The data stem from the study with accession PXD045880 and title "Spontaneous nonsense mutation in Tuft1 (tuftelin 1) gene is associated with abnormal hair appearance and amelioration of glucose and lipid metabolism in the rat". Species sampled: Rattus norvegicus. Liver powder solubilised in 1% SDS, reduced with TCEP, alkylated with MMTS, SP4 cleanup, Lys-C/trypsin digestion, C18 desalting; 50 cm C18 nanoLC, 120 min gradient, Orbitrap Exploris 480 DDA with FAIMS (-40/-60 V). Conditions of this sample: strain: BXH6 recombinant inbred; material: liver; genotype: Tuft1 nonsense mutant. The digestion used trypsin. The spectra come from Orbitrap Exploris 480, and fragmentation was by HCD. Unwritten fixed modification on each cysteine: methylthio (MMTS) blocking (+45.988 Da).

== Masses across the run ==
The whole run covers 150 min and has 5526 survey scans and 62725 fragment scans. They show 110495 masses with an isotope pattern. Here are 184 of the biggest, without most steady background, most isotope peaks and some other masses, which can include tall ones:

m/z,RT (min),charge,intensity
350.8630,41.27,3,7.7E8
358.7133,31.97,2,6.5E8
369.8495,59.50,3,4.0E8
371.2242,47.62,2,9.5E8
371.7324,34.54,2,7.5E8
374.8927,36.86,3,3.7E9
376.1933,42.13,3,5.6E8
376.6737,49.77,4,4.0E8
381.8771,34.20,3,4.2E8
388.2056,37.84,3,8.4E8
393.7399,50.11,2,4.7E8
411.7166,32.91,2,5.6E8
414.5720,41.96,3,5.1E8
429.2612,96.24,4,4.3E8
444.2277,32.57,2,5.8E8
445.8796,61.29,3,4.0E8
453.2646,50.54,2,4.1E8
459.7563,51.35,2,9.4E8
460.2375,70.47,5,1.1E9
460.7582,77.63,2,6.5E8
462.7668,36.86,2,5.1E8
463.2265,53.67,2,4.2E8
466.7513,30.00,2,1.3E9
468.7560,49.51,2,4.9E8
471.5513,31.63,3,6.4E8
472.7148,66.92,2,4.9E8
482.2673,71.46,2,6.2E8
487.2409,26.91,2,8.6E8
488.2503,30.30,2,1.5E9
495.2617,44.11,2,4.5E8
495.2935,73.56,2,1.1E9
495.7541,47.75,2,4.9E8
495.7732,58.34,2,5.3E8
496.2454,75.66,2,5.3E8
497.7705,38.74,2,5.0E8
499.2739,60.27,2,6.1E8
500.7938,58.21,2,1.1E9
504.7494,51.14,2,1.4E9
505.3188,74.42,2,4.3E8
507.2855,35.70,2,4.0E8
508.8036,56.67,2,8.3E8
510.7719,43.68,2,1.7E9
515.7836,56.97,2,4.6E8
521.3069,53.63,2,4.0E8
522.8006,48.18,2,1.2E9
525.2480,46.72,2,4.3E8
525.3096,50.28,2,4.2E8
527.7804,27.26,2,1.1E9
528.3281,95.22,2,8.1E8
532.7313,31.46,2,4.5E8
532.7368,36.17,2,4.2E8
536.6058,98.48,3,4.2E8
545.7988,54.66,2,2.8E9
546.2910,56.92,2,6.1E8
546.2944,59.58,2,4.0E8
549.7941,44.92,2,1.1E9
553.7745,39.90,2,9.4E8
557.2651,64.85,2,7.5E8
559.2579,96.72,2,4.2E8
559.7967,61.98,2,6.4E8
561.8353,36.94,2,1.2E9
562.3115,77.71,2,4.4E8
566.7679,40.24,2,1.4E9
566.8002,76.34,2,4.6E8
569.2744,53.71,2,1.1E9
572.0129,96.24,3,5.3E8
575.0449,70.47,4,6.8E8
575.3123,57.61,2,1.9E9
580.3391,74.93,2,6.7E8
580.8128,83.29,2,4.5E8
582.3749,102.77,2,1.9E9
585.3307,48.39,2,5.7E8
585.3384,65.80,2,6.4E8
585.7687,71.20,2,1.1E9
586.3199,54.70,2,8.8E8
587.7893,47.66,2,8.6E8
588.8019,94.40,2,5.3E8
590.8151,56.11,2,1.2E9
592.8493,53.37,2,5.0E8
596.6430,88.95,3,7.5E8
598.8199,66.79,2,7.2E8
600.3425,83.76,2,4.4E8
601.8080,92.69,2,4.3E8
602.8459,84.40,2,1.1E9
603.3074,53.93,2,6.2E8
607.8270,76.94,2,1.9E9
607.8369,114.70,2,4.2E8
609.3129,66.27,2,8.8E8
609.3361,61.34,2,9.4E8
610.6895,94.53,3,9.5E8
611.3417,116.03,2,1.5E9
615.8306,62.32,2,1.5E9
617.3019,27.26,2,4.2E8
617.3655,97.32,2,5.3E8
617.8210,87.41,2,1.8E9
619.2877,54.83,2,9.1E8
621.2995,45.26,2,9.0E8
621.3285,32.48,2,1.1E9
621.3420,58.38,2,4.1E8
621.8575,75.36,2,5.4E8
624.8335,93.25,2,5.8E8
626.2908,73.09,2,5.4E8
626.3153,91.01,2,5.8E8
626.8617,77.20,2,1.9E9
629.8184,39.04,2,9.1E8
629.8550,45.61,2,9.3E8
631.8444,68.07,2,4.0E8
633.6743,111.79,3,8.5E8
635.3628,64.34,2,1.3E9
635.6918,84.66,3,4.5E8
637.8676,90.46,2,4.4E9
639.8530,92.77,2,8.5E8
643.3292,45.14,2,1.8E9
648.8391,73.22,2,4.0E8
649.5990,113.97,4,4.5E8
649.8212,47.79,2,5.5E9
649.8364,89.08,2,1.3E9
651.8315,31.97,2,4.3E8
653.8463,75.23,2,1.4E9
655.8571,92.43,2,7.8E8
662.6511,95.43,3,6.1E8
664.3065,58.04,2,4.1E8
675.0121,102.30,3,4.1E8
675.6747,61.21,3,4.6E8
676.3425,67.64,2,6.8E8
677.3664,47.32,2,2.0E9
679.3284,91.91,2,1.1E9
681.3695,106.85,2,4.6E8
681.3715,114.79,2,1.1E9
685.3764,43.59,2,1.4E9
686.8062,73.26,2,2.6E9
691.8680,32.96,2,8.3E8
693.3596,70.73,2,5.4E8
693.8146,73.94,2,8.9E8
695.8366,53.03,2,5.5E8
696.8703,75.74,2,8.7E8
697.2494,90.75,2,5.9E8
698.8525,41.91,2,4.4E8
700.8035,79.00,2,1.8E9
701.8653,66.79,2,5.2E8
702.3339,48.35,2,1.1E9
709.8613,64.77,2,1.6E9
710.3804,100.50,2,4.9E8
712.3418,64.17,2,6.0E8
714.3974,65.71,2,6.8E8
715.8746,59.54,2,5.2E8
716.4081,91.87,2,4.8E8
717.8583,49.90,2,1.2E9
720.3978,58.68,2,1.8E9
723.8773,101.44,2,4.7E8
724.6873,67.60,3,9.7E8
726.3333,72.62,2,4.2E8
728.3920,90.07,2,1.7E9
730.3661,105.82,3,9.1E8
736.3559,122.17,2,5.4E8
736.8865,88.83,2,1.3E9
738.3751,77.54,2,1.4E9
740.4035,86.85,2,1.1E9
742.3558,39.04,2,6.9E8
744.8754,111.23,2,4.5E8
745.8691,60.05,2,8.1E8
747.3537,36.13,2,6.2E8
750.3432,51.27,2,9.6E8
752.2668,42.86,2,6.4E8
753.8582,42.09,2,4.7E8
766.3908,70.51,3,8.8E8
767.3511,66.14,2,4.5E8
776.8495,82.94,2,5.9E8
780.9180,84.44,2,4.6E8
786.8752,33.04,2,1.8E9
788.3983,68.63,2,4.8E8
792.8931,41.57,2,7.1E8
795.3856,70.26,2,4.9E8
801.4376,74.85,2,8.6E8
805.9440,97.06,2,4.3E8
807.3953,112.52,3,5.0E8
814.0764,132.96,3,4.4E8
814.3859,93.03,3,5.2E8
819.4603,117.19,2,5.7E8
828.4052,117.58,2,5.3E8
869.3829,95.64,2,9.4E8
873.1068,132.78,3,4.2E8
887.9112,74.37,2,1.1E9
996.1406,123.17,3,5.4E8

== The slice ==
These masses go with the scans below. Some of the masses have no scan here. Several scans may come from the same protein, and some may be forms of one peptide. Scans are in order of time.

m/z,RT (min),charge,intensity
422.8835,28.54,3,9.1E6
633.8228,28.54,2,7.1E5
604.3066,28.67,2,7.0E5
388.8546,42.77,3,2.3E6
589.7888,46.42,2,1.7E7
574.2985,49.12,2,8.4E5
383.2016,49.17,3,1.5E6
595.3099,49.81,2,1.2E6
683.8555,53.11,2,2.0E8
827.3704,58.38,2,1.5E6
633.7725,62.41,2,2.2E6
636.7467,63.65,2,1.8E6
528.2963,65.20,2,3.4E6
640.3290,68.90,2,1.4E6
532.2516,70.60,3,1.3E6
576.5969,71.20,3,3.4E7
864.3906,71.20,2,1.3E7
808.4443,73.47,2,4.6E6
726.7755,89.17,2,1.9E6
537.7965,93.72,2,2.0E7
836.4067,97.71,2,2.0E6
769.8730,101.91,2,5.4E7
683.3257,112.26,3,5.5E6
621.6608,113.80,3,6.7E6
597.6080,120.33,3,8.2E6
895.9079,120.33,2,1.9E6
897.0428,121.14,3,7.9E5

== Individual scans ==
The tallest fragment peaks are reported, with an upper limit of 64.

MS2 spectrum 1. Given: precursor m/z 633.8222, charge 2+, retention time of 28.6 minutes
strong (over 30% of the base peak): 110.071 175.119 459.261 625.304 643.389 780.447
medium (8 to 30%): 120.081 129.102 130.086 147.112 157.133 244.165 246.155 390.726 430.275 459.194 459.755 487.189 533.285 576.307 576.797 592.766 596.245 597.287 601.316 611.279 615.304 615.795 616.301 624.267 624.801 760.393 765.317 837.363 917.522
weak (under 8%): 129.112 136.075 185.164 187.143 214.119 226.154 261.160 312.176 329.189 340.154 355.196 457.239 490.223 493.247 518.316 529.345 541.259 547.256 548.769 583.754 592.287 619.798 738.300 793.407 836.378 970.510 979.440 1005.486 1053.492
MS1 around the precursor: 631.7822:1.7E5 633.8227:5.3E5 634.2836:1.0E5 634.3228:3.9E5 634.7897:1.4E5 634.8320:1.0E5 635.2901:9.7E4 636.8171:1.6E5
Fragment assignments:
m/z 175.119: y1
m/z 430.275: y4
m/z 529.345: y5
m/z 643.389: y6
m/z 780.447: y7
m/z 390.726: y7(2+)
m/z 459.261: y8(2+)
m/z 576.307: y10(2+)
m/z 487.189: b4
m/z 738.300: b6
m/z 837.363: b7
m/z 979.440: b9
m/z 490.223: b9(2+)
m/z 625.304: prec-17(2+)
m/z 214.119: int. NV
m/z 110.071: imm. H
m/z 120.081: imm. F
m/z 129.112: imm. R
Potential peptides:
* DSFHHNVAALR (99%)
From: Ferroptosis suppressor protein 1 (Aifm2, D4AA14)

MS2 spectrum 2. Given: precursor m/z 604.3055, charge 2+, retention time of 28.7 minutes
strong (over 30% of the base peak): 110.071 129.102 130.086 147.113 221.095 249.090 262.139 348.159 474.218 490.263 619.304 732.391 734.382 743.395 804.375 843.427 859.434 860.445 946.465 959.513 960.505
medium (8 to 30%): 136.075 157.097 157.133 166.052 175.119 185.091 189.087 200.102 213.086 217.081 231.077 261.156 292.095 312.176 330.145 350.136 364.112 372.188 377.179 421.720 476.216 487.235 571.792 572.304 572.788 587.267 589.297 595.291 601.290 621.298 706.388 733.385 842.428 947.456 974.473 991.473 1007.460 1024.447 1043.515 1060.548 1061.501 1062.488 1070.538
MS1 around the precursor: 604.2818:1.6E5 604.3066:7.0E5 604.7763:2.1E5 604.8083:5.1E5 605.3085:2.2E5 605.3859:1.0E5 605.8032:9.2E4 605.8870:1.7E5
Fragment assignments:
m/z 147.113: y1
m/z 261.156: y2
m/z 490.263: y4
m/z 619.304: y5
m/z 732.391: y6
m/z 860.445: y7
m/z 959.513: y8
m/z 1060.548: y9
m/z 249.090: b2
m/z 348.159: b3
m/z 476.216: b4
m/z 589.297: b5
m/z 947.456: b8
m/z 1061.501: b9
m/z 129.102: y1-18
m/z 130.086: y1-17
m/z 372.188: y3-17
m/z 601.290: y5-18
m/z 842.428: y7-18
m/z 843.427: y7-17
m/z 421.720: y7-18(2+)
m/z 185.091: b2-64
m/z 231.077: b2-18
m/z 330.145: b3-18
m/z 221.095: a2
m/z 572.304: prec-64(2+)
m/z 595.291: prec-18(2+)
Potential peptides:
* M(ox)TVQLETQNK (99%)
From: Biliverdin reductase A (Blvra, P46844)

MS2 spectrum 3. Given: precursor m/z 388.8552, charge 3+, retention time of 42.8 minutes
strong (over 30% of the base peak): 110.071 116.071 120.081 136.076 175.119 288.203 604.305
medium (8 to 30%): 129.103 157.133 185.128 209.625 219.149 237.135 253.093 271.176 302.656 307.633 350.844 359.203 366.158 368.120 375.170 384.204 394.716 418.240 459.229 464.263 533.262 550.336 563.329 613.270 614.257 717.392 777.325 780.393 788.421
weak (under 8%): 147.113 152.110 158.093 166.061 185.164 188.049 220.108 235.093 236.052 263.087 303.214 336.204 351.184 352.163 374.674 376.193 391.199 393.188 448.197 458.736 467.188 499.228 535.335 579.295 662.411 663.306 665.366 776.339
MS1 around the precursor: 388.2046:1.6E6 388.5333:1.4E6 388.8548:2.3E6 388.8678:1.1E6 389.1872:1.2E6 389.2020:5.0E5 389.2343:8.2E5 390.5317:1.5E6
Fragment assignments:
m/z 147.113: y1
m/z 303.214: y2
m/z 152.110: y2(2+)
m/z 418.240: y3
m/z 209.625: y3(2+)
m/z 533.262: y4
m/z 604.305: y5
m/z 302.656: y5(2+)
m/z 717.392: y6
m/z 788.421: y7
m/z 394.716: y7(2+)
m/z 129.103: y1-18
m/z 236.052: a2
Potential peptides:
* NCLALADDRK (99%)
From: Core histone macro-H2A.1 (Macroh2a1, Q02874)

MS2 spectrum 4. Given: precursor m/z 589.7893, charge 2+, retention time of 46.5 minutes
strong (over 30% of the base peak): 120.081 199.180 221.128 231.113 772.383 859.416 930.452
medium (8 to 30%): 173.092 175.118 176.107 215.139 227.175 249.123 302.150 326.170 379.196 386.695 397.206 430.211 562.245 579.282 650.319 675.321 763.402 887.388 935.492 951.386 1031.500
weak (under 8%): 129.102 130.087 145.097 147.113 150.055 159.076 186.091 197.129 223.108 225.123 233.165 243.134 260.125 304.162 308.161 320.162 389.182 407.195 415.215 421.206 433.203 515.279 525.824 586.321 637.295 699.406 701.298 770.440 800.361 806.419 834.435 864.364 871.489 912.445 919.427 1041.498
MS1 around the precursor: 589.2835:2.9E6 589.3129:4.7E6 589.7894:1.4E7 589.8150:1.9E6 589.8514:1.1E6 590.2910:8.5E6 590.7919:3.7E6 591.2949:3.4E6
Fragment assignments:
m/z 175.118: y1
m/z 304.162: y2
m/z 433.203: y3
m/z 562.245: y4
m/z 772.383: y6
m/z 386.695: y6(2+)
m/z 859.416: y7
m/z 430.211: y7(2+)
m/z 930.452: y8
m/z 1031.500: y9
m/z 249.123: b2
m/z 320.162: b3
m/z 407.195: b4
m/z 421.206: y7-18(2+)
m/z 912.445: y8-18
m/z 231.113: b2-18
m/z 302.150: b3-18
m/z 389.182: b4-18
m/z 221.128: a2
m/z 379.196: a4
m/z 145.097: int. TA-28
m/z 159.076: int. AS
m/z 173.092: int. TA
m/z 260.125: int. TAS
m/z 120.081: imm. F
Potential peptides:
* FTASPLEEER (99%)
From: Biliverdin reductase A (Blvra, P46844)
Looks chimeric with: EITALAPSTM(ox)K, charge 2, m/z 589.31; its peaks: y1 147.113, b2 243.134, y5 579.282, y6 650.319, y7 763.402, y8 834.435, y9 935.492

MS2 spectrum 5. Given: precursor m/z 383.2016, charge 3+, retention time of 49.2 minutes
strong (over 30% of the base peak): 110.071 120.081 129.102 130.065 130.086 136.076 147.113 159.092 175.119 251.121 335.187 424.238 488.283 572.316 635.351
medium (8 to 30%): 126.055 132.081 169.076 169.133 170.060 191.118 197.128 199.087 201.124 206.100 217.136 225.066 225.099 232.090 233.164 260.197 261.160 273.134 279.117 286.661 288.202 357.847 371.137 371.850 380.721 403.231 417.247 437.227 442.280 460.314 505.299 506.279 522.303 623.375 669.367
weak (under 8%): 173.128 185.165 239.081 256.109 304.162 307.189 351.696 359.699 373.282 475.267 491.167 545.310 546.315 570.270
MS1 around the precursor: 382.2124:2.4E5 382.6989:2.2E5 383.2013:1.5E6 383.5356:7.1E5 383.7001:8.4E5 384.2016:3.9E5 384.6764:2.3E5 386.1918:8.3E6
Fragment assignments:
m/z 147.113: y1
m/z 260.197: y2
m/z 373.282: y3
m/z 460.314: y4
m/z 623.375: y5
m/z 380.721: y6(2+)
m/z 424.238: y7(2+)
m/z 129.102: y1-18
m/z 130.086: y1-17
m/z 371.137: b3-17
m/z 273.134: a2
m/z 110.071: imm. H
m/z 136.076: imm. Y
m/z 159.092: imm. W
Potential peptides:
* NWSHYSLLK (99%)
From: Phosphatidate cytidylyltransferase, mitochondrial (Tamm41, D3ZKT0)

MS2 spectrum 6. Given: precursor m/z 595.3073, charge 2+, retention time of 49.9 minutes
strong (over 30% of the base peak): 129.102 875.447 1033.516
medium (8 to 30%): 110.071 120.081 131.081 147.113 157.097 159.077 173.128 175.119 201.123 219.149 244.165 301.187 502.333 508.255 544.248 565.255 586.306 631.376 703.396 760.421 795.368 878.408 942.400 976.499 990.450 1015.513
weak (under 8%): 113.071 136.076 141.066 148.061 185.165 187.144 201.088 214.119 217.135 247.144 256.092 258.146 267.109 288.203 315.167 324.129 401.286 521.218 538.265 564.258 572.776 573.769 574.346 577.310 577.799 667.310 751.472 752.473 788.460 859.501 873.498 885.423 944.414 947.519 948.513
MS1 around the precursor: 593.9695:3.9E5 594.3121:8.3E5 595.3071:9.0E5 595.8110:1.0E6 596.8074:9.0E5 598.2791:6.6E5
Fragment assignments:
m/z 175.119: y1
m/z 288.203: y2
m/z 401.286: y3
m/z 502.333: y4
m/z 631.376: y5
m/z 760.421: y6
m/z 875.447: y7
m/z 976.499: y8
m/z 1033.516: y9
m/z 157.097: b2
m/z 214.119: b3
m/z 315.167: b4
m/z 508.255: y9-18(2+)
m/z 129.102: a2
m/z 586.306: prec-18(2+)
m/z 131.081: int. GT-28
m/z 141.066: int. GT-18
m/z 159.077: int. GT
m/z 258.146: int. VGT
Potential peptides:
* GVGTDEETLIR (99%)
From: Annexin (Anxa13, D3ZHD1)

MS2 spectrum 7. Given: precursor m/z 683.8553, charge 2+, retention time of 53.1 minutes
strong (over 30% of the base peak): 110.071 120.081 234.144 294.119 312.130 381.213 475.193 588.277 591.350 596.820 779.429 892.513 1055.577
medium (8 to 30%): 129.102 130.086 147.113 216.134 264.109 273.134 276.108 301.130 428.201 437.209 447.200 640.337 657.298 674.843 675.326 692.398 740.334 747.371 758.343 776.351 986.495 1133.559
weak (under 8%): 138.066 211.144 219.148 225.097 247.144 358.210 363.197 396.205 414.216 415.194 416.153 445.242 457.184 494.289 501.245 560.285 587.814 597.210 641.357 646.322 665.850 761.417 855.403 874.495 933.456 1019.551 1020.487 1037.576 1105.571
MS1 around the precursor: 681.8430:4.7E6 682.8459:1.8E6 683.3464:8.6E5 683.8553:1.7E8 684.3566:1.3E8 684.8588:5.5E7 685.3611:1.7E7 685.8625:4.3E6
Fragment assignments:
m/z 147.113: y1
m/z 234.144: y2
m/z 381.213: y3
m/z 591.350: y5
m/z 692.398: y6
m/z 779.429: y7
m/z 892.513: y8
m/z 1055.577: y9
m/z 596.820: y10(2+)
m/z 640.337: y11(2+)
m/z 312.130: b3
m/z 475.193: b4
m/z 588.277: b5
m/z 776.351: b7
m/z 437.209: b8(2+)
m/z 986.495: b9
m/z 1133.559: b10
m/z 129.102: y1-18
m/z 130.086: y1-17
m/z 216.134: y2-18
m/z 761.417: y7-18
m/z 874.495: y8-18
m/z 587.814: y10-18(2+)
m/z 294.119: b3-18
m/z 457.184: b4-18
m/z 657.298: b6-18
m/z 758.343: b7-18
m/z 855.403: b8-18
m/z 428.201: b8-18(2+)
m/z 447.200: a4
m/z 560.285: a5
m/z 1105.571: a10
m/z 674.843: prec-18(2+)
m/z 211.144: int. PI
m/z 225.097: int. SH
m/z 273.134: int. HY-28
m/z 301.130: int. HY
m/z 358.210: int. PIF
m/z 414.216: int. HYL
m/z 445.242: int. PIFS
m/z 501.245: int. SHYL
m/z 110.071: imm. H
m/z 120.081: imm. F
Potential peptides:
* SSHYLSTPIFSK (99%)
From: a variant or close relative of Glutathione S-transferase Mu 1 (Gstm1, P04905)
Looks chimeric with: VFTSWTGGGAAASR, charge 2, m/z 684.34; its peaks: b2 247.144, y8 646.322, y9 747.371, y10 933.456, y11 1020.487

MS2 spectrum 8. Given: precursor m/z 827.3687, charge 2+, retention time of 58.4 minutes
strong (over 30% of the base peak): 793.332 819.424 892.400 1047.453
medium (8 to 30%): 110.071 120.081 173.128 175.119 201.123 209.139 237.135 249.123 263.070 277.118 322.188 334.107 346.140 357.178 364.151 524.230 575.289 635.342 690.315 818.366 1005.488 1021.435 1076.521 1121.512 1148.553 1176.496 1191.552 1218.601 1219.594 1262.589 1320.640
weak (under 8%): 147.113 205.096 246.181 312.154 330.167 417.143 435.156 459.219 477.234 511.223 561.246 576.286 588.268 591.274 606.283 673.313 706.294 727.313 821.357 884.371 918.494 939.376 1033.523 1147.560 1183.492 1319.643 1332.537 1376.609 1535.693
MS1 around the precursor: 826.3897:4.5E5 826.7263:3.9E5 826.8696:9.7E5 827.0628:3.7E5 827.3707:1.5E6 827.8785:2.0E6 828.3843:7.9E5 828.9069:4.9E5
Fragment assignments:
m/z 175.119: y1
m/z 322.188: y2
m/z 884.371: y8
m/z 1021.435: y9
m/z 511.223: y9(2+)
m/z 201.123: b2
m/z 1332.537: b13
m/z 173.128: a2
m/z 110.071: imm. H
m/z 120.081: imm. F
Potential peptides:
* SLSDMVHSDTSGDFR (90%)
From: Annexin (Anxa13, D3ZHD1)

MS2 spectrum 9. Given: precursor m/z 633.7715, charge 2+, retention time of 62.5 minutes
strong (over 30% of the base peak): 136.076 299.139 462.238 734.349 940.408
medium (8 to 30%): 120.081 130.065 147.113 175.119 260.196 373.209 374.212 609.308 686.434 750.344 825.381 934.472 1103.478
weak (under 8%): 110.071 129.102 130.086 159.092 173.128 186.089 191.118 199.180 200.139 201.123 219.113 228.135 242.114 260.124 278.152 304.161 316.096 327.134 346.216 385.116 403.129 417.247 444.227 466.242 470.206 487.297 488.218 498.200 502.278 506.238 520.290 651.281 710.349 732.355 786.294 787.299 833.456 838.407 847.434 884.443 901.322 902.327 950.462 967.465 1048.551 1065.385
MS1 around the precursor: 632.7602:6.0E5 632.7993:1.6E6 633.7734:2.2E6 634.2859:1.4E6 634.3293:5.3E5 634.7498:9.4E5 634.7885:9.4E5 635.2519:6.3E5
Fragment assignments:
m/z 147.113: y1
m/z 278.152: y2
m/z 462.238: y4
m/z 609.308: y5
m/z 710.349: y6
m/z 825.381: y7
m/z 940.408: y8
m/z 1103.478: y9
m/z 327.134: b2
m/z 129.102: y1-18
m/z 130.086: y1-17
m/z 444.227: y4-18
m/z 787.299: b6-18
m/z 299.139: a2
m/z 120.081: imm. F
m/z 136.076: imm. Y
Potential peptides:
* YYDDTFPSMK (99%)
From: Coatomer subunit zeta (Copz2, A0ABK0LAY8)
Looks chimeric with: EGM(ox)SIVEAMER, charge 2, m/z 634.29; its peaks: y1 175.119, y2 304.161, y4 506.238, y6 734.349, y7 847.434, y8 934.472

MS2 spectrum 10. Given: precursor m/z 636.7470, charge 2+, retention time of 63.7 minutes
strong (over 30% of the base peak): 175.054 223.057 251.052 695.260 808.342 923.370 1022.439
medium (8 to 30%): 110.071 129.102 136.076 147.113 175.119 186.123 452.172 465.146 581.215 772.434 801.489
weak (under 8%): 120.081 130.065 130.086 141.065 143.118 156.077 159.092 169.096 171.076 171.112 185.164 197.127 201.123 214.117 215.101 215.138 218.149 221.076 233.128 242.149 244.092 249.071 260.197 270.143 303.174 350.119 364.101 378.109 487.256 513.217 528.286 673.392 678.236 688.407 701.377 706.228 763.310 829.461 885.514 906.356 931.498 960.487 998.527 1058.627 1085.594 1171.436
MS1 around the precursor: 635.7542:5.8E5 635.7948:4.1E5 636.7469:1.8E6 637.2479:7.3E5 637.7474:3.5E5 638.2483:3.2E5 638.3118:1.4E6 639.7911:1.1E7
Fragment assignments:
m/z 175.119: y1
m/z 303.174: y2
m/z 452.172: y3
m/z 581.215: y4
m/z 695.260: y5
m/z 808.342: y6
m/z 923.370: y7
m/z 1022.439: y8
m/z 1171.436: y9
m/z 251.052: b2
m/z 350.119: b3
m/z 465.146: b4
m/z 678.236: y5-17
m/z 223.057: a2
m/z 215.101: int. VD
m/z 221.076: int. CV-28
m/z 244.092: int. NE
m/z 249.071: int. CV
m/z 364.101: int. CVD
Potential peptides:
* TCVDINECQR (99%)
From: Fibulin-1 (Fbln1, D3ZQ25)

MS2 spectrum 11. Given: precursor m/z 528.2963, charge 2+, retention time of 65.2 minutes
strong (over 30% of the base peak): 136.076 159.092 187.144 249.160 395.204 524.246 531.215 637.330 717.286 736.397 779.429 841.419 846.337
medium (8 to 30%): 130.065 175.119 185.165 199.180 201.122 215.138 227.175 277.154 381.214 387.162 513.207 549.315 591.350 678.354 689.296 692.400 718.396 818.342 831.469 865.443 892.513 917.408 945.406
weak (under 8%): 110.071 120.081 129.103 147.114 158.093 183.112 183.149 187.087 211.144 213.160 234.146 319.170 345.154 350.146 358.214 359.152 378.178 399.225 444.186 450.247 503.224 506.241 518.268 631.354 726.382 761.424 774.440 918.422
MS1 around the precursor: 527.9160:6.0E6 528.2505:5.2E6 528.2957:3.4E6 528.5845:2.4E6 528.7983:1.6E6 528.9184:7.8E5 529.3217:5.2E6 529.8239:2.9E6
Compared with scan 7, this peptide measures about 311.12 Da lighter. Shared peaks include that scan's y1, y2, y3, y5, y6, y7 and y8. Moved by the same mass: scan 7's b5 to 277.154 (b2 here).
Fragment assignments:
m/z 147.114: y1
m/z 234.146: y2
m/z 381.214: y3
m/z 591.350: y5
m/z 692.400: y6
m/z 779.429: y7
m/z 892.513: y8
m/z 277.154: b2
m/z 129.103: y1-18
m/z 761.424: y7-18
m/z 249.160: a2
m/z 358.214: int. PIF
m/z 399.225: int. LSTP
m/z 120.081: imm. F
m/z 136.076: imm. Y
Potential peptides:
* YLSTPIFSK (99%)
From: Glutathione S-transferase Mu 1 (Gstm1, P04905)

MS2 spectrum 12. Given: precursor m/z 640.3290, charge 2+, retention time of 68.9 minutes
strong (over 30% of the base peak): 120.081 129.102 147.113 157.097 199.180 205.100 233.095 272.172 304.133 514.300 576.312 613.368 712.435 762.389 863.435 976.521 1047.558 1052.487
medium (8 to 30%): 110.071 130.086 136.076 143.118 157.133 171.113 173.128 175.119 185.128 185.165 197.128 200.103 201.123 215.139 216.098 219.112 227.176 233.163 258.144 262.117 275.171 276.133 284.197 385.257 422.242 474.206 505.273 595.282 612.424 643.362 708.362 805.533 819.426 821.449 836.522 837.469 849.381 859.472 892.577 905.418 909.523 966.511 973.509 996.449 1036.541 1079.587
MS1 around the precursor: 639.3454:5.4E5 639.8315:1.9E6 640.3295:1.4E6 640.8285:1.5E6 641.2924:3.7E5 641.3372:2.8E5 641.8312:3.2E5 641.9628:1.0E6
Fragment assignments:
m/z 175.119: y1
m/z 505.273: y5
m/z 576.312: y6
m/z 762.389: y7
m/z 863.435: y8
m/z 976.521: y9
m/z 1047.558: y10
m/z 233.095: b2
m/z 304.133: b3
m/z 205.100: a2
Potential peptides:
* TMALTWASSGVR (99%)
From: Peroxisomal trans-2-enoyl-CoA reductase (Pecr, Q9WVK3)

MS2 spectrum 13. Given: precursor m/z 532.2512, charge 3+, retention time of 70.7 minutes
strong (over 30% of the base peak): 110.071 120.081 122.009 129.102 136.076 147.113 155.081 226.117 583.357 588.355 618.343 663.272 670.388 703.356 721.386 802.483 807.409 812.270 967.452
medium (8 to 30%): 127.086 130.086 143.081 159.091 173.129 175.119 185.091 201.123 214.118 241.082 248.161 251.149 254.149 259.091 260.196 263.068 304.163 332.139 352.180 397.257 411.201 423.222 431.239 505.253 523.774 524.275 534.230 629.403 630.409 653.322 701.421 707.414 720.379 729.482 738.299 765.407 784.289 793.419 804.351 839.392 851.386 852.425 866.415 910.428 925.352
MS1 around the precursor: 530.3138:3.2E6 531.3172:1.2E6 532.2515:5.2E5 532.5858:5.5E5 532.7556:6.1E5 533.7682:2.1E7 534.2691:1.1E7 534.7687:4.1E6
Fragment assignments:
m/z 147.113: y1
m/z 260.196: y2
m/z 397.257: y3
m/z 583.357: y5
m/z 670.388: y6
m/z 534.230: b5
m/z 663.272: b6
m/z 332.139: b6(2+)
m/z 812.270: b7
m/z 925.352: b8
m/z 129.102: y1-18
m/z 130.086: y1-17
m/z 254.149: a3
m/z 411.201: int. SSVH
m/z 110.071: imm. H
Potential peptides:
* (pyro)-QGIDHECLSSVHLK (99%)
From: Pipecolic acid and sarcosine oxidase (Pipox, F7EUG0)

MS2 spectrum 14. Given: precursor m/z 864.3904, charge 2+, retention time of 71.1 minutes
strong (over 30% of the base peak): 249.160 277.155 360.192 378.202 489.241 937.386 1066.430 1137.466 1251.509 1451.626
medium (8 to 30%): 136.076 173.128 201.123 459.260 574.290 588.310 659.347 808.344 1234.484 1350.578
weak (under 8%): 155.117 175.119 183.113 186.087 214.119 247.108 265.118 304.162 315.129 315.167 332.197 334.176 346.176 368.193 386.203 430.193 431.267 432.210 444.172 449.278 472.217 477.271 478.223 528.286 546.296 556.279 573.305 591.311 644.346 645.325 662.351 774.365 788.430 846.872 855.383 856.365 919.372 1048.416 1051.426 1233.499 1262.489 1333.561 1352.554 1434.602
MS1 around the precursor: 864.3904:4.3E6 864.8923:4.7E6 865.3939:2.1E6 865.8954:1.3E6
Fragment assignments:
m/z 175.119: y1
m/z 304.162: y2
m/z 489.241: y4
m/z 588.310: y5
m/z 659.347: y6
m/z 808.344: y7
m/z 937.386: y8
m/z 1066.430: y9
m/z 1137.466: y10
m/z 1251.509: y11
m/z 1350.578: y12
m/z 1451.626: y13
m/z 277.155: b2
m/z 378.202: b3
m/z 477.271: b4
m/z 591.311: b5
m/z 662.351: b6
m/z 472.217: y4-17
m/z 919.372: y8-18
m/z 1048.416: y9-18
m/z 1233.499: y11-18
m/z 1234.484: y11-17
m/z 1333.561: y12-17
m/z 1434.602: y13-17
m/z 360.192: b3-18
m/z 459.260: b4-18
m/z 573.305: b5-18
m/z 574.290: b5-17
m/z 644.346: b6-18
m/z 645.325: b6-17
m/z 774.365: b7-17
m/z 1051.426: b9-18
m/z 249.160: a2
m/z 449.278: a4
m/z 855.383: prec-18(2+)
m/z 173.128: int. TV-28
m/z 183.113: int. TV-18
m/z 186.087: int. NA
m/z 201.123: int. TV
m/z 214.119: int. VN
m/z 247.108: int. YT-18
m/z 265.118: int. YT
m/z 315.129: int. NAE
m/z 315.167: int. TVN
m/z 386.203: int. TVNA
m/z 444.172: int. NAEE
m/z 136.076: imm. Y
Potential peptides:
* LYTVNAEECAVGQER (99%)
From: Enoyl-CoA delta isomerase 2 (Eci3, A0A0G2K277)

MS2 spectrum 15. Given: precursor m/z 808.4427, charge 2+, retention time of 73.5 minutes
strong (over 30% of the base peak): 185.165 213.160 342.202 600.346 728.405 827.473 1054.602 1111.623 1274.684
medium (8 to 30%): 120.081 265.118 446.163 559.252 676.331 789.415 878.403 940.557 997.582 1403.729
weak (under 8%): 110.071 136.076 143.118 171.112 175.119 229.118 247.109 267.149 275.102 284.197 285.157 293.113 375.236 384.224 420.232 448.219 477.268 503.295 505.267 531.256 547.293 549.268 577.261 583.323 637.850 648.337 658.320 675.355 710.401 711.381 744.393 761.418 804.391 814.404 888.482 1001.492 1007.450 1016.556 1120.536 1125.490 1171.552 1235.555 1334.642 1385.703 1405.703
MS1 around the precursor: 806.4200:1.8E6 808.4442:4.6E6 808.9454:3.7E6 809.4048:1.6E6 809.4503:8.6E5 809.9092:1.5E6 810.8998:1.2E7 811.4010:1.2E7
Fragment assignments:
m/z 175.119: y1
m/z 375.236: y3
m/z 503.295: y5
m/z 600.346: y6
m/z 728.405: y7
m/z 827.473: y8
m/z 940.557: y9
m/z 997.582: y10
m/z 1054.602: y11
m/z 1111.623: y12
m/z 1274.684: y13
m/z 637.850: y13(2+)
m/z 1403.729: y14
m/z 213.160: b2
m/z 342.202: b3
m/z 505.267: b4
m/z 676.331: b7
m/z 789.415: b8
m/z 888.482: b9
m/z 583.323: y6-17
m/z 710.401: y7-18
m/z 711.381: y7-17
m/z 658.320: b7-18
m/z 185.165: a2
m/z 477.268: a4
m/z 648.337: a7
m/z 761.418: a8
m/z 229.118: int. VE
m/z 265.118: int. EY-28
m/z 275.102: int. EY-18
m/z 285.157: int. GGGL
m/z 293.113: int. EY
m/z 136.076: imm. Y
Potential peptides:
* LVEYGGGLVQPGASLR (99%)
From: Ig-like domain-containing protein (ENSRNOG00000065040, A0A8I6A7R6)
Looks chimeric with: AVLVDLEPGTM(ox)DSVR, charge 2, m/z 809.41; its peaks: b2 171.112, b3 284.197, y8 878.403, y9 1007.450, y10 1120.536, y11 1235.555

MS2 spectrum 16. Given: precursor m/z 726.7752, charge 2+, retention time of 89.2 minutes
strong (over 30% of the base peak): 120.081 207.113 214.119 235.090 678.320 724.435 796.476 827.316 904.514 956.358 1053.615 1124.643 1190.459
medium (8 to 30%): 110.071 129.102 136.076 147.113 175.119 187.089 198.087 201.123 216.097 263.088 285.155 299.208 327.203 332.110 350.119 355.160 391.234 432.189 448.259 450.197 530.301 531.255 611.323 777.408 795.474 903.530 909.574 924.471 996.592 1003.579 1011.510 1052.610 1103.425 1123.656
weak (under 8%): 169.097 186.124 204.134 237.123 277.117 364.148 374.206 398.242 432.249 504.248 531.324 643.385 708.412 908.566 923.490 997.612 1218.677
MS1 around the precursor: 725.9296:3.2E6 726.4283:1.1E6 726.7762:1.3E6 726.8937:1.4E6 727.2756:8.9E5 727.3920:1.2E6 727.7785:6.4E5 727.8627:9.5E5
Fragment assignments:
m/z 175.119: y1
m/z 678.320: y5
m/z 827.316: y6
m/z 956.358: y7
m/z 1103.425: y8
m/z 1190.459: y9
m/z 263.088: b2
m/z 350.119: b3
m/z 332.110: b3-18
m/z 235.090: a2
m/z 364.148: int. SFE
m/z 120.081: imm. F
m/z 136.076: imm. Y
Potential peptides:
* CLSFECPENYR (99%)
From: Fibulin-1 (Fbln1, D3ZQ25)
Looks chimeric with: GGVIAGSLAPPELIR, charge 2, m/z 725.43; its peaks: b3 214.119, b4 327.203, b5 398.242, y6 724.435, y7 795.474, y10 1052.610

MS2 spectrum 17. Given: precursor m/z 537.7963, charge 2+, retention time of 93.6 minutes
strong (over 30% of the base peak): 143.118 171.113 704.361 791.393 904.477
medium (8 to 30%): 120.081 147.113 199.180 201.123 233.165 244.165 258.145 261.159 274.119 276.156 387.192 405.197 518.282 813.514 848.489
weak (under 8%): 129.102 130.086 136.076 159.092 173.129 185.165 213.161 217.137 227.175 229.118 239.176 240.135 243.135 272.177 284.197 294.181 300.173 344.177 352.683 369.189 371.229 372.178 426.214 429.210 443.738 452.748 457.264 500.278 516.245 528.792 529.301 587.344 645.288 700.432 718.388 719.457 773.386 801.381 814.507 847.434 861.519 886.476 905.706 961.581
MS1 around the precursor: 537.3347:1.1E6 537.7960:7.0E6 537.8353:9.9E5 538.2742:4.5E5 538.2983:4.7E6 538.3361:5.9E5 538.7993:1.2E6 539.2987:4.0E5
Fragment assignments:
m/z 147.113: y1
m/z 276.156: y2
m/z 405.197: y3
m/z 518.282: y4
m/z 704.361: y5
m/z 352.683: y5(2+)
m/z 791.393: y6
m/z 904.477: y7
m/z 171.113: b2
m/z 284.197: b3
m/z 371.229: b4
m/z 129.102: y1-18
m/z 130.086: y1-17
m/z 258.145: y2-18
m/z 773.386: y6-18
m/z 443.738: y7-18(2+)
m/z 143.118: a2
m/z 528.792: prec-18(2+)
m/z 173.129: int. LS-28
m/z 199.180: int. LL-28
m/z 201.123: int. LS
m/z 227.175: int. LL
m/z 243.135: int. IE
m/z 272.177: int. WI-28
m/z 274.119: int. SW
m/z 300.173: int. WI
m/z 372.178: int. IEE
m/z 429.210: int. WIE
m/z 516.245: int. SWIE
m/z 159.092: imm. W
Potential peptides:
* GLLSWIEEK (99%)
From: Biliverdin reductase A (Blvra, P46844)

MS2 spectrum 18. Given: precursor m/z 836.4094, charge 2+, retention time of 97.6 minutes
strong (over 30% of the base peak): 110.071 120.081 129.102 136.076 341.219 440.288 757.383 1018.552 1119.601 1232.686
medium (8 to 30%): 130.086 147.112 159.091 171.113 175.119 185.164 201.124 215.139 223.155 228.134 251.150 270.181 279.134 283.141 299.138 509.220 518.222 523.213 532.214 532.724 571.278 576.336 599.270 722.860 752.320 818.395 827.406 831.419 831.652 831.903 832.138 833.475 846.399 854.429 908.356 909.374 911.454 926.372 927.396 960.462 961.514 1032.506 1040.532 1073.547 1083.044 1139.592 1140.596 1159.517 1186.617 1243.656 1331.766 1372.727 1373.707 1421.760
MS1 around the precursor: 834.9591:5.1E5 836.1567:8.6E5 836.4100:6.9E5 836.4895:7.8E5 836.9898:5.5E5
Fragment assignments:
m/z 175.119: y1
m/z 831.419: y7
m/z 960.462: y8
m/z 1073.547: y9
m/z 1243.656: y11
m/z 599.270: b6
m/z 827.406: prec-18(2+)
Potential peptides:
* SPDEGLIEDLALEDR (90%)
From: Biogenesis of lysosome-related organelles complex 1 subunit 6 (Bloc1s6, Q4V8A6)
Looks chimeric with: GLVAVITGGASGLGLSTAK, charge 2, m/z 836.49; its peaks: y1 147.112, b2 171.113, b3 270.181, b4 341.219, b5 440.288, y6 576.336, y9 833.475, y12 1018.552, y13 1119.601, y14 1232.686

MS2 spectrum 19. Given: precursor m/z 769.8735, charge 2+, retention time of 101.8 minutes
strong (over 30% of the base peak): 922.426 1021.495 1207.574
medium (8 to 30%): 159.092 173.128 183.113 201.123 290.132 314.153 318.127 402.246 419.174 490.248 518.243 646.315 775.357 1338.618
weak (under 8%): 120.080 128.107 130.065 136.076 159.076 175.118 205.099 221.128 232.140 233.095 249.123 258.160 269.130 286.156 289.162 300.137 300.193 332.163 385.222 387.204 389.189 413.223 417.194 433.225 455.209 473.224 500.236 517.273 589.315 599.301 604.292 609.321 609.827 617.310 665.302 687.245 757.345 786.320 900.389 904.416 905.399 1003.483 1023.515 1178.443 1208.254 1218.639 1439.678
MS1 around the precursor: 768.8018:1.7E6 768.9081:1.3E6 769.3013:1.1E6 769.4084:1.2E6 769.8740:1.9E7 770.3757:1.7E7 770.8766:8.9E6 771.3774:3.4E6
Fragment assignments:
m/z 175.118: y1
m/z 232.140: y2
m/z 289.162: y3
m/z 402.246: y4
m/z 517.273: y5
m/z 646.315: y6
m/z 775.357: y7
m/z 922.426: y8
m/z 1021.495: y9
m/z 1207.574: y10
m/z 604.292: y10(2+)
m/z 1338.618: y11
m/z 201.123: b2
m/z 332.163: b3
m/z 518.243: b4
m/z 617.310: b5
m/z 385.222: y4-17
m/z 757.345: y7-18
m/z 904.416: y8-18
m/z 905.399: y8-17
m/z 1003.483: y9-18
m/z 183.113: b2-18
m/z 314.153: b3-18
m/z 500.236: b4-18
m/z 599.301: b5-18
m/z 173.128: a2
m/z 490.248: a4
m/z 589.315: a5
m/z 205.099: int. TM-28
m/z 233.095: int. TM
m/z 258.160: int. WV-28
m/z 286.156: int. WV
m/z 290.132: int. MW-28
m/z 318.127: int. MW
m/z 417.194: int. MWV
m/z 419.174: int. TMW
m/z 433.225: int. WVF
m/z 120.080: imm. F
m/z 159.092: imm. W
Potential peptides:
* VTMWVFEEDIGGR (99%)
From: Glycerol-3-phosphate dehydrogenase [NAD(+)], cytoplasmic (Gpd1, O35077)

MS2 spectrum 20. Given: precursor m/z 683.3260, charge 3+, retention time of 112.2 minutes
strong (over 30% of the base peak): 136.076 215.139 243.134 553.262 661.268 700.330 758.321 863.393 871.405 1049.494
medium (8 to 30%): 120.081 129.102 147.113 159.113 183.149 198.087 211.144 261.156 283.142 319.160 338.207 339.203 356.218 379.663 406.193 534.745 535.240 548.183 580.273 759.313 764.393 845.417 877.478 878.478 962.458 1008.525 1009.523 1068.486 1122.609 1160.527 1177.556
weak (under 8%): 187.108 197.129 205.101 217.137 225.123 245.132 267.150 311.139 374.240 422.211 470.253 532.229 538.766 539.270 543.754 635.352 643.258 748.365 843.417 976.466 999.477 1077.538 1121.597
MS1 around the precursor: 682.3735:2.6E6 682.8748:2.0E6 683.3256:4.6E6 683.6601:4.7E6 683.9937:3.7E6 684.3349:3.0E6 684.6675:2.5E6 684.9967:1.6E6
Fragment assignments:
m/z 147.113: y1
m/z 319.160: y3
m/z 406.193: y4
m/z 553.262: y5
m/z 700.330: y6
m/z 863.393: y7
m/z 962.458: y8
m/z 1049.494: y9
m/z 1177.556: y10
m/z 211.144: b2
m/z 532.229: b5
m/z 661.268: b6
m/z 758.321: b7
m/z 871.405: b8
m/z 129.102: y1-18
m/z 1160.527: y10-17
m/z 580.273: y10-18(2+)
m/z 643.258: b6-18
m/z 1068.486: b10-18
m/z 183.149: a2
m/z 159.113: int. SV-28
m/z 187.108: int. SV
m/z 283.142: int. YF-28
m/z 311.139: int. YF
m/z 339.203: int. PIQ
m/z 548.183: int. PATCE
m/z 120.081: imm. F
m/z 136.076: imm. Y
Potential peptides:
* IPATCEPIQSVYFFSGDK (98%)
From: Aa1018 (Vtn, Q7TQ11)
Looks chimeric with: ELLMLENFIGGK, charge 2, m/z 682.37; its peaks: b2 243.134, y3 261.156, b3 356.218, y4 374.240, y6 635.352, y7 764.393, y8 877.478, y9 1008.525, y10 1121.597

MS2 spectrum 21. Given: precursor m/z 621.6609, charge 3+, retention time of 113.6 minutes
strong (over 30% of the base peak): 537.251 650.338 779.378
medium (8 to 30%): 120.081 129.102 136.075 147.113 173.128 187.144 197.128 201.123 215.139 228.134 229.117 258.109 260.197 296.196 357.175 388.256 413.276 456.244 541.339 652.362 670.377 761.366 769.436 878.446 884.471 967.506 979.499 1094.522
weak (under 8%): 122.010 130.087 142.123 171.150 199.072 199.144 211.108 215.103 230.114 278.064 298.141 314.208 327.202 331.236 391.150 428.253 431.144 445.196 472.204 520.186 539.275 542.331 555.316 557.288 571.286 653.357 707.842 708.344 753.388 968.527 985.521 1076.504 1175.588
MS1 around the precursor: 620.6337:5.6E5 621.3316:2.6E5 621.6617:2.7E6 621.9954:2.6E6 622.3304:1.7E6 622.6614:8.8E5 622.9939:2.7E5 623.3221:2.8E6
Fragment assignments:
m/z 147.113: y1
m/z 260.197: y2
m/z 331.236: y3
m/z 388.256: y4
m/z 537.251: y5
m/z 650.338: y6
m/z 779.378: y7
m/z 878.446: y8
m/z 979.499: y9
m/z 1094.522: y10
m/z 215.139: b2
m/z 314.208: b3
m/z 413.276: b4
m/z 541.339: b5
m/z 670.377: b6
m/z 884.471: b8
m/z 985.521: b9
m/z 129.102: y1-18
m/z 130.087: y1-17
m/z 761.366: y7-18
m/z 1076.504: y10-18
m/z 1175.588: y11-18
m/z 197.128: b2-18
m/z 296.196: b3-18
m/z 652.362: b6-18
m/z 653.357: b6-17
m/z 967.506: b9-18
m/z 187.144: a2
m/z 171.150: int. VV-28
m/z 173.128: int. TV-28
m/z 199.144: int. VV
m/z 201.123: int. TV
m/z 211.108: int. EV-18
m/z 215.103: int. VD
m/z 228.134: int. VQ
m/z 229.117: int. EV
m/z 230.114: int. QE-28
m/z 258.109: int. QE
m/z 278.064: int. CGA
m/z 327.202: int. VVQ
m/z 357.175: int. VQE
m/z 391.150: int. ICGA
m/z 428.253: int. TVVQ
m/z 445.196: int. EVDT
m/z 456.244: int. VVQE
m/z 472.204: int. QEVD
Potential peptides:
* ITVVQEVDTVEICGALK (99%)
From: Glycerol-3-phosphate dehydrogenase [NAD(+)], cytoplasmic (Gpd1, O35077)

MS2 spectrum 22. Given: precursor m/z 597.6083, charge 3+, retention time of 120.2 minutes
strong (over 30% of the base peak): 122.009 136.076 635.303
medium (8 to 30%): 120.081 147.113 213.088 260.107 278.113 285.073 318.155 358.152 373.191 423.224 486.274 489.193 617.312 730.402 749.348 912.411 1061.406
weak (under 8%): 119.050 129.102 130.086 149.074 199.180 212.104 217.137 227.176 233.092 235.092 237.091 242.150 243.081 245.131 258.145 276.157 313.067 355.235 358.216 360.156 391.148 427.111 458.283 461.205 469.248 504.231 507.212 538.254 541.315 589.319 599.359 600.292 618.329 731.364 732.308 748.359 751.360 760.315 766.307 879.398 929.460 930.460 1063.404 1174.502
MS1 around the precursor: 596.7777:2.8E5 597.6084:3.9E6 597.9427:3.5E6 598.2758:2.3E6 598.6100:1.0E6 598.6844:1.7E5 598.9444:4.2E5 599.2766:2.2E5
Fragment assignments:
m/z 147.113: y1
m/z 276.157: y2
m/z 423.224: y3
m/z 538.254: y4
m/z 635.303: y5
m/z 318.155: y5(2+)
m/z 749.348: y6
m/z 912.411: y7
m/z 1061.406: y8
m/z 1174.502: y9
m/z 260.107: b2
m/z 373.191: b3
m/z 486.274: b4
m/z 617.312: b5
m/z 730.402: b6
m/z 879.398: b7
m/z 129.102: y1-18
m/z 130.086: y1-17
m/z 258.145: y2-18
m/z 243.081: b2-17
m/z 469.248: b4-17
m/z 600.292: b5-17
m/z 458.283: a4
m/z 589.319: a5
m/z 199.180: int. LI-28
m/z 212.104: int. NP
m/z 213.088: int. PD
m/z 217.137: int. IM-28
m/z 227.176: int. LI
m/z 242.150: int. QL
m/z 245.131: int. IM
m/z 278.113: int. YN
m/z 285.073: int. CY-28
m/z 313.067: int. CY
m/z 355.235: int. QLI
m/z 358.216: int. LIM
m/z 360.156: int. PDF
m/z 427.111: int. CYN
m/z 507.212: int. IMLC
m/z 120.081: imm. F
m/z 136.076: imm. Y
Potential peptides:
* MQLIMLCYNPDFEK (99%)
From: Glutathione S-transferase Mu 1 (Gstm1, P04905)

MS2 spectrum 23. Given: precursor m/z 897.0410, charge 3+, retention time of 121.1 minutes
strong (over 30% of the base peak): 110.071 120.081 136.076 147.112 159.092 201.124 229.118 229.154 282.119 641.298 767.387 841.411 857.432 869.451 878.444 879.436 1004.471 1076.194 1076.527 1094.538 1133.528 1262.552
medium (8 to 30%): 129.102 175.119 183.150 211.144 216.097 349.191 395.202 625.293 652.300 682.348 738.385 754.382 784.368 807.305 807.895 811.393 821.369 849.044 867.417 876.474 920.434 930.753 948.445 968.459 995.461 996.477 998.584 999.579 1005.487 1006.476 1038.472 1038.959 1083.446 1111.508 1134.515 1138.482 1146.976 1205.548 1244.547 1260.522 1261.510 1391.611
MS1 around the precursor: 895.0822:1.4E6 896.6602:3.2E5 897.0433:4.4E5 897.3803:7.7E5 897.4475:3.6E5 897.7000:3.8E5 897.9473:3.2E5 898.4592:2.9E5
Fragment assignments:
m/z 147.112: y1
m/z 349.191: y3
m/z 641.298: y5
m/z 754.382: y6
m/z 841.411: y7
m/z 1004.471: y8
m/z 1133.528: y9
m/z 1262.552: y10
m/z 1391.611: y11
m/z 807.305: b7
m/z 129.102: y1-18
m/z 1244.547: y10-18
m/z 120.081: imm. F
m/z 136.076: imm. Y
Potential peptides:
* QTACDELFTNEEEEYSLYEAMK (90%)
From: ubiquitinyl hydrolase 1 (Otulin, B0BMY6)

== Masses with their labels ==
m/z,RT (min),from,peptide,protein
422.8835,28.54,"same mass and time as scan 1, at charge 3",DSFHHNVAALR,Aifm2
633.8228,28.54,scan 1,DSFHHNVAALR,Aifm2
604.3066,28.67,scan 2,M(ox)TVQLETQNK,Blvra
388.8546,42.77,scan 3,NCLALADDRK,Macroh2a1
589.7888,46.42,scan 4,FTASPLEEER,Blvra
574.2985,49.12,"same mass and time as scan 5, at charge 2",NWSHYSLLK,Tamm41
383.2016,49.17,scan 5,NWSHYSLLK,Tamm41
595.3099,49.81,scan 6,GVGTDEETLIR,Anxa13
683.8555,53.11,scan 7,SSHYLSTPIFSK,a variant or close relative of Gstm1
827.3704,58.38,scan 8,SLSDMVHSDTSGDFR,Anxa13
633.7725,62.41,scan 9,YYDDTFPSMK,Copz2
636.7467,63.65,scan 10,TCVDINECQR,Fbln1
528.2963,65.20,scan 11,YLSTPIFSK,Gstm1
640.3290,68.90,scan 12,TMALTWASSGVR,Pecr
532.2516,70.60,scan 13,(pyro)-QGIDHECLSSVHLK,Pipox
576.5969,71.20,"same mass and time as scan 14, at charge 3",LYTVNAEECAVGQER,Eci3
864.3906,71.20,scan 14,LYTVNAEECAVGQER,Eci3
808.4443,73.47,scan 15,LVEYGGGLVQPGASLR,Ig-like domain-containing protein (A0A8I6A7R6)
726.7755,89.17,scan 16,CLSFECPENYR,Fbln1
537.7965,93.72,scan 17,GLLSWIEEK,Blvra
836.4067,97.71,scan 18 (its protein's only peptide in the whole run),SPDEGLIEDLALEDR,Bloc1s6 (rests on one peptide)
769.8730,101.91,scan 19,VTMWVFEEDIGGR,Gpd1
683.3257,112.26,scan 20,IPATCEPIQSVYFFSGDK,Vtn
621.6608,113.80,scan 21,ITVVQEVDTVEICGALK,Gpd1
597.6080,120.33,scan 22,MQLIMLCYNPDFEK,Gstm1
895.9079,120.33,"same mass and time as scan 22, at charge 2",MQLIMLCYNPDFEK,Gstm1
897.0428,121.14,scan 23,QTACDELFTNEEEEYSLYEAMK,Otulin

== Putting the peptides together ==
- Scans 2, 4 and 17: 3 peptides of Biliverdin reductase A (Blvra, P46844). These scans cover residues 151-160 and 200-218 of its 295 residues.
- Scans 6 and 8: 2 peptides of Annexin (Anxa13, D3ZHD1). These scans cover residues 263-273 and 297-311 of its 319 residues.
- Scans 7, 11 and 22: 3 peptides of Glutathione S-transferase Mu 1 (Gstm1, P04905) or of its close relatives.
- Scans 10 and 16: 2 peptides of Fibulin-1 (Fbln1, D3ZQ25). These scans cover residues 398-407 and 553-563 of its 705 residues.
- Scans 19 and 21: 2 peptides of Glycerol-3-phosphate dehydrogenase [NAD(+)], cytoplasmic (Gpd1, O35077). These scans cover residues 36-48 and 188-204 of its 349 residues.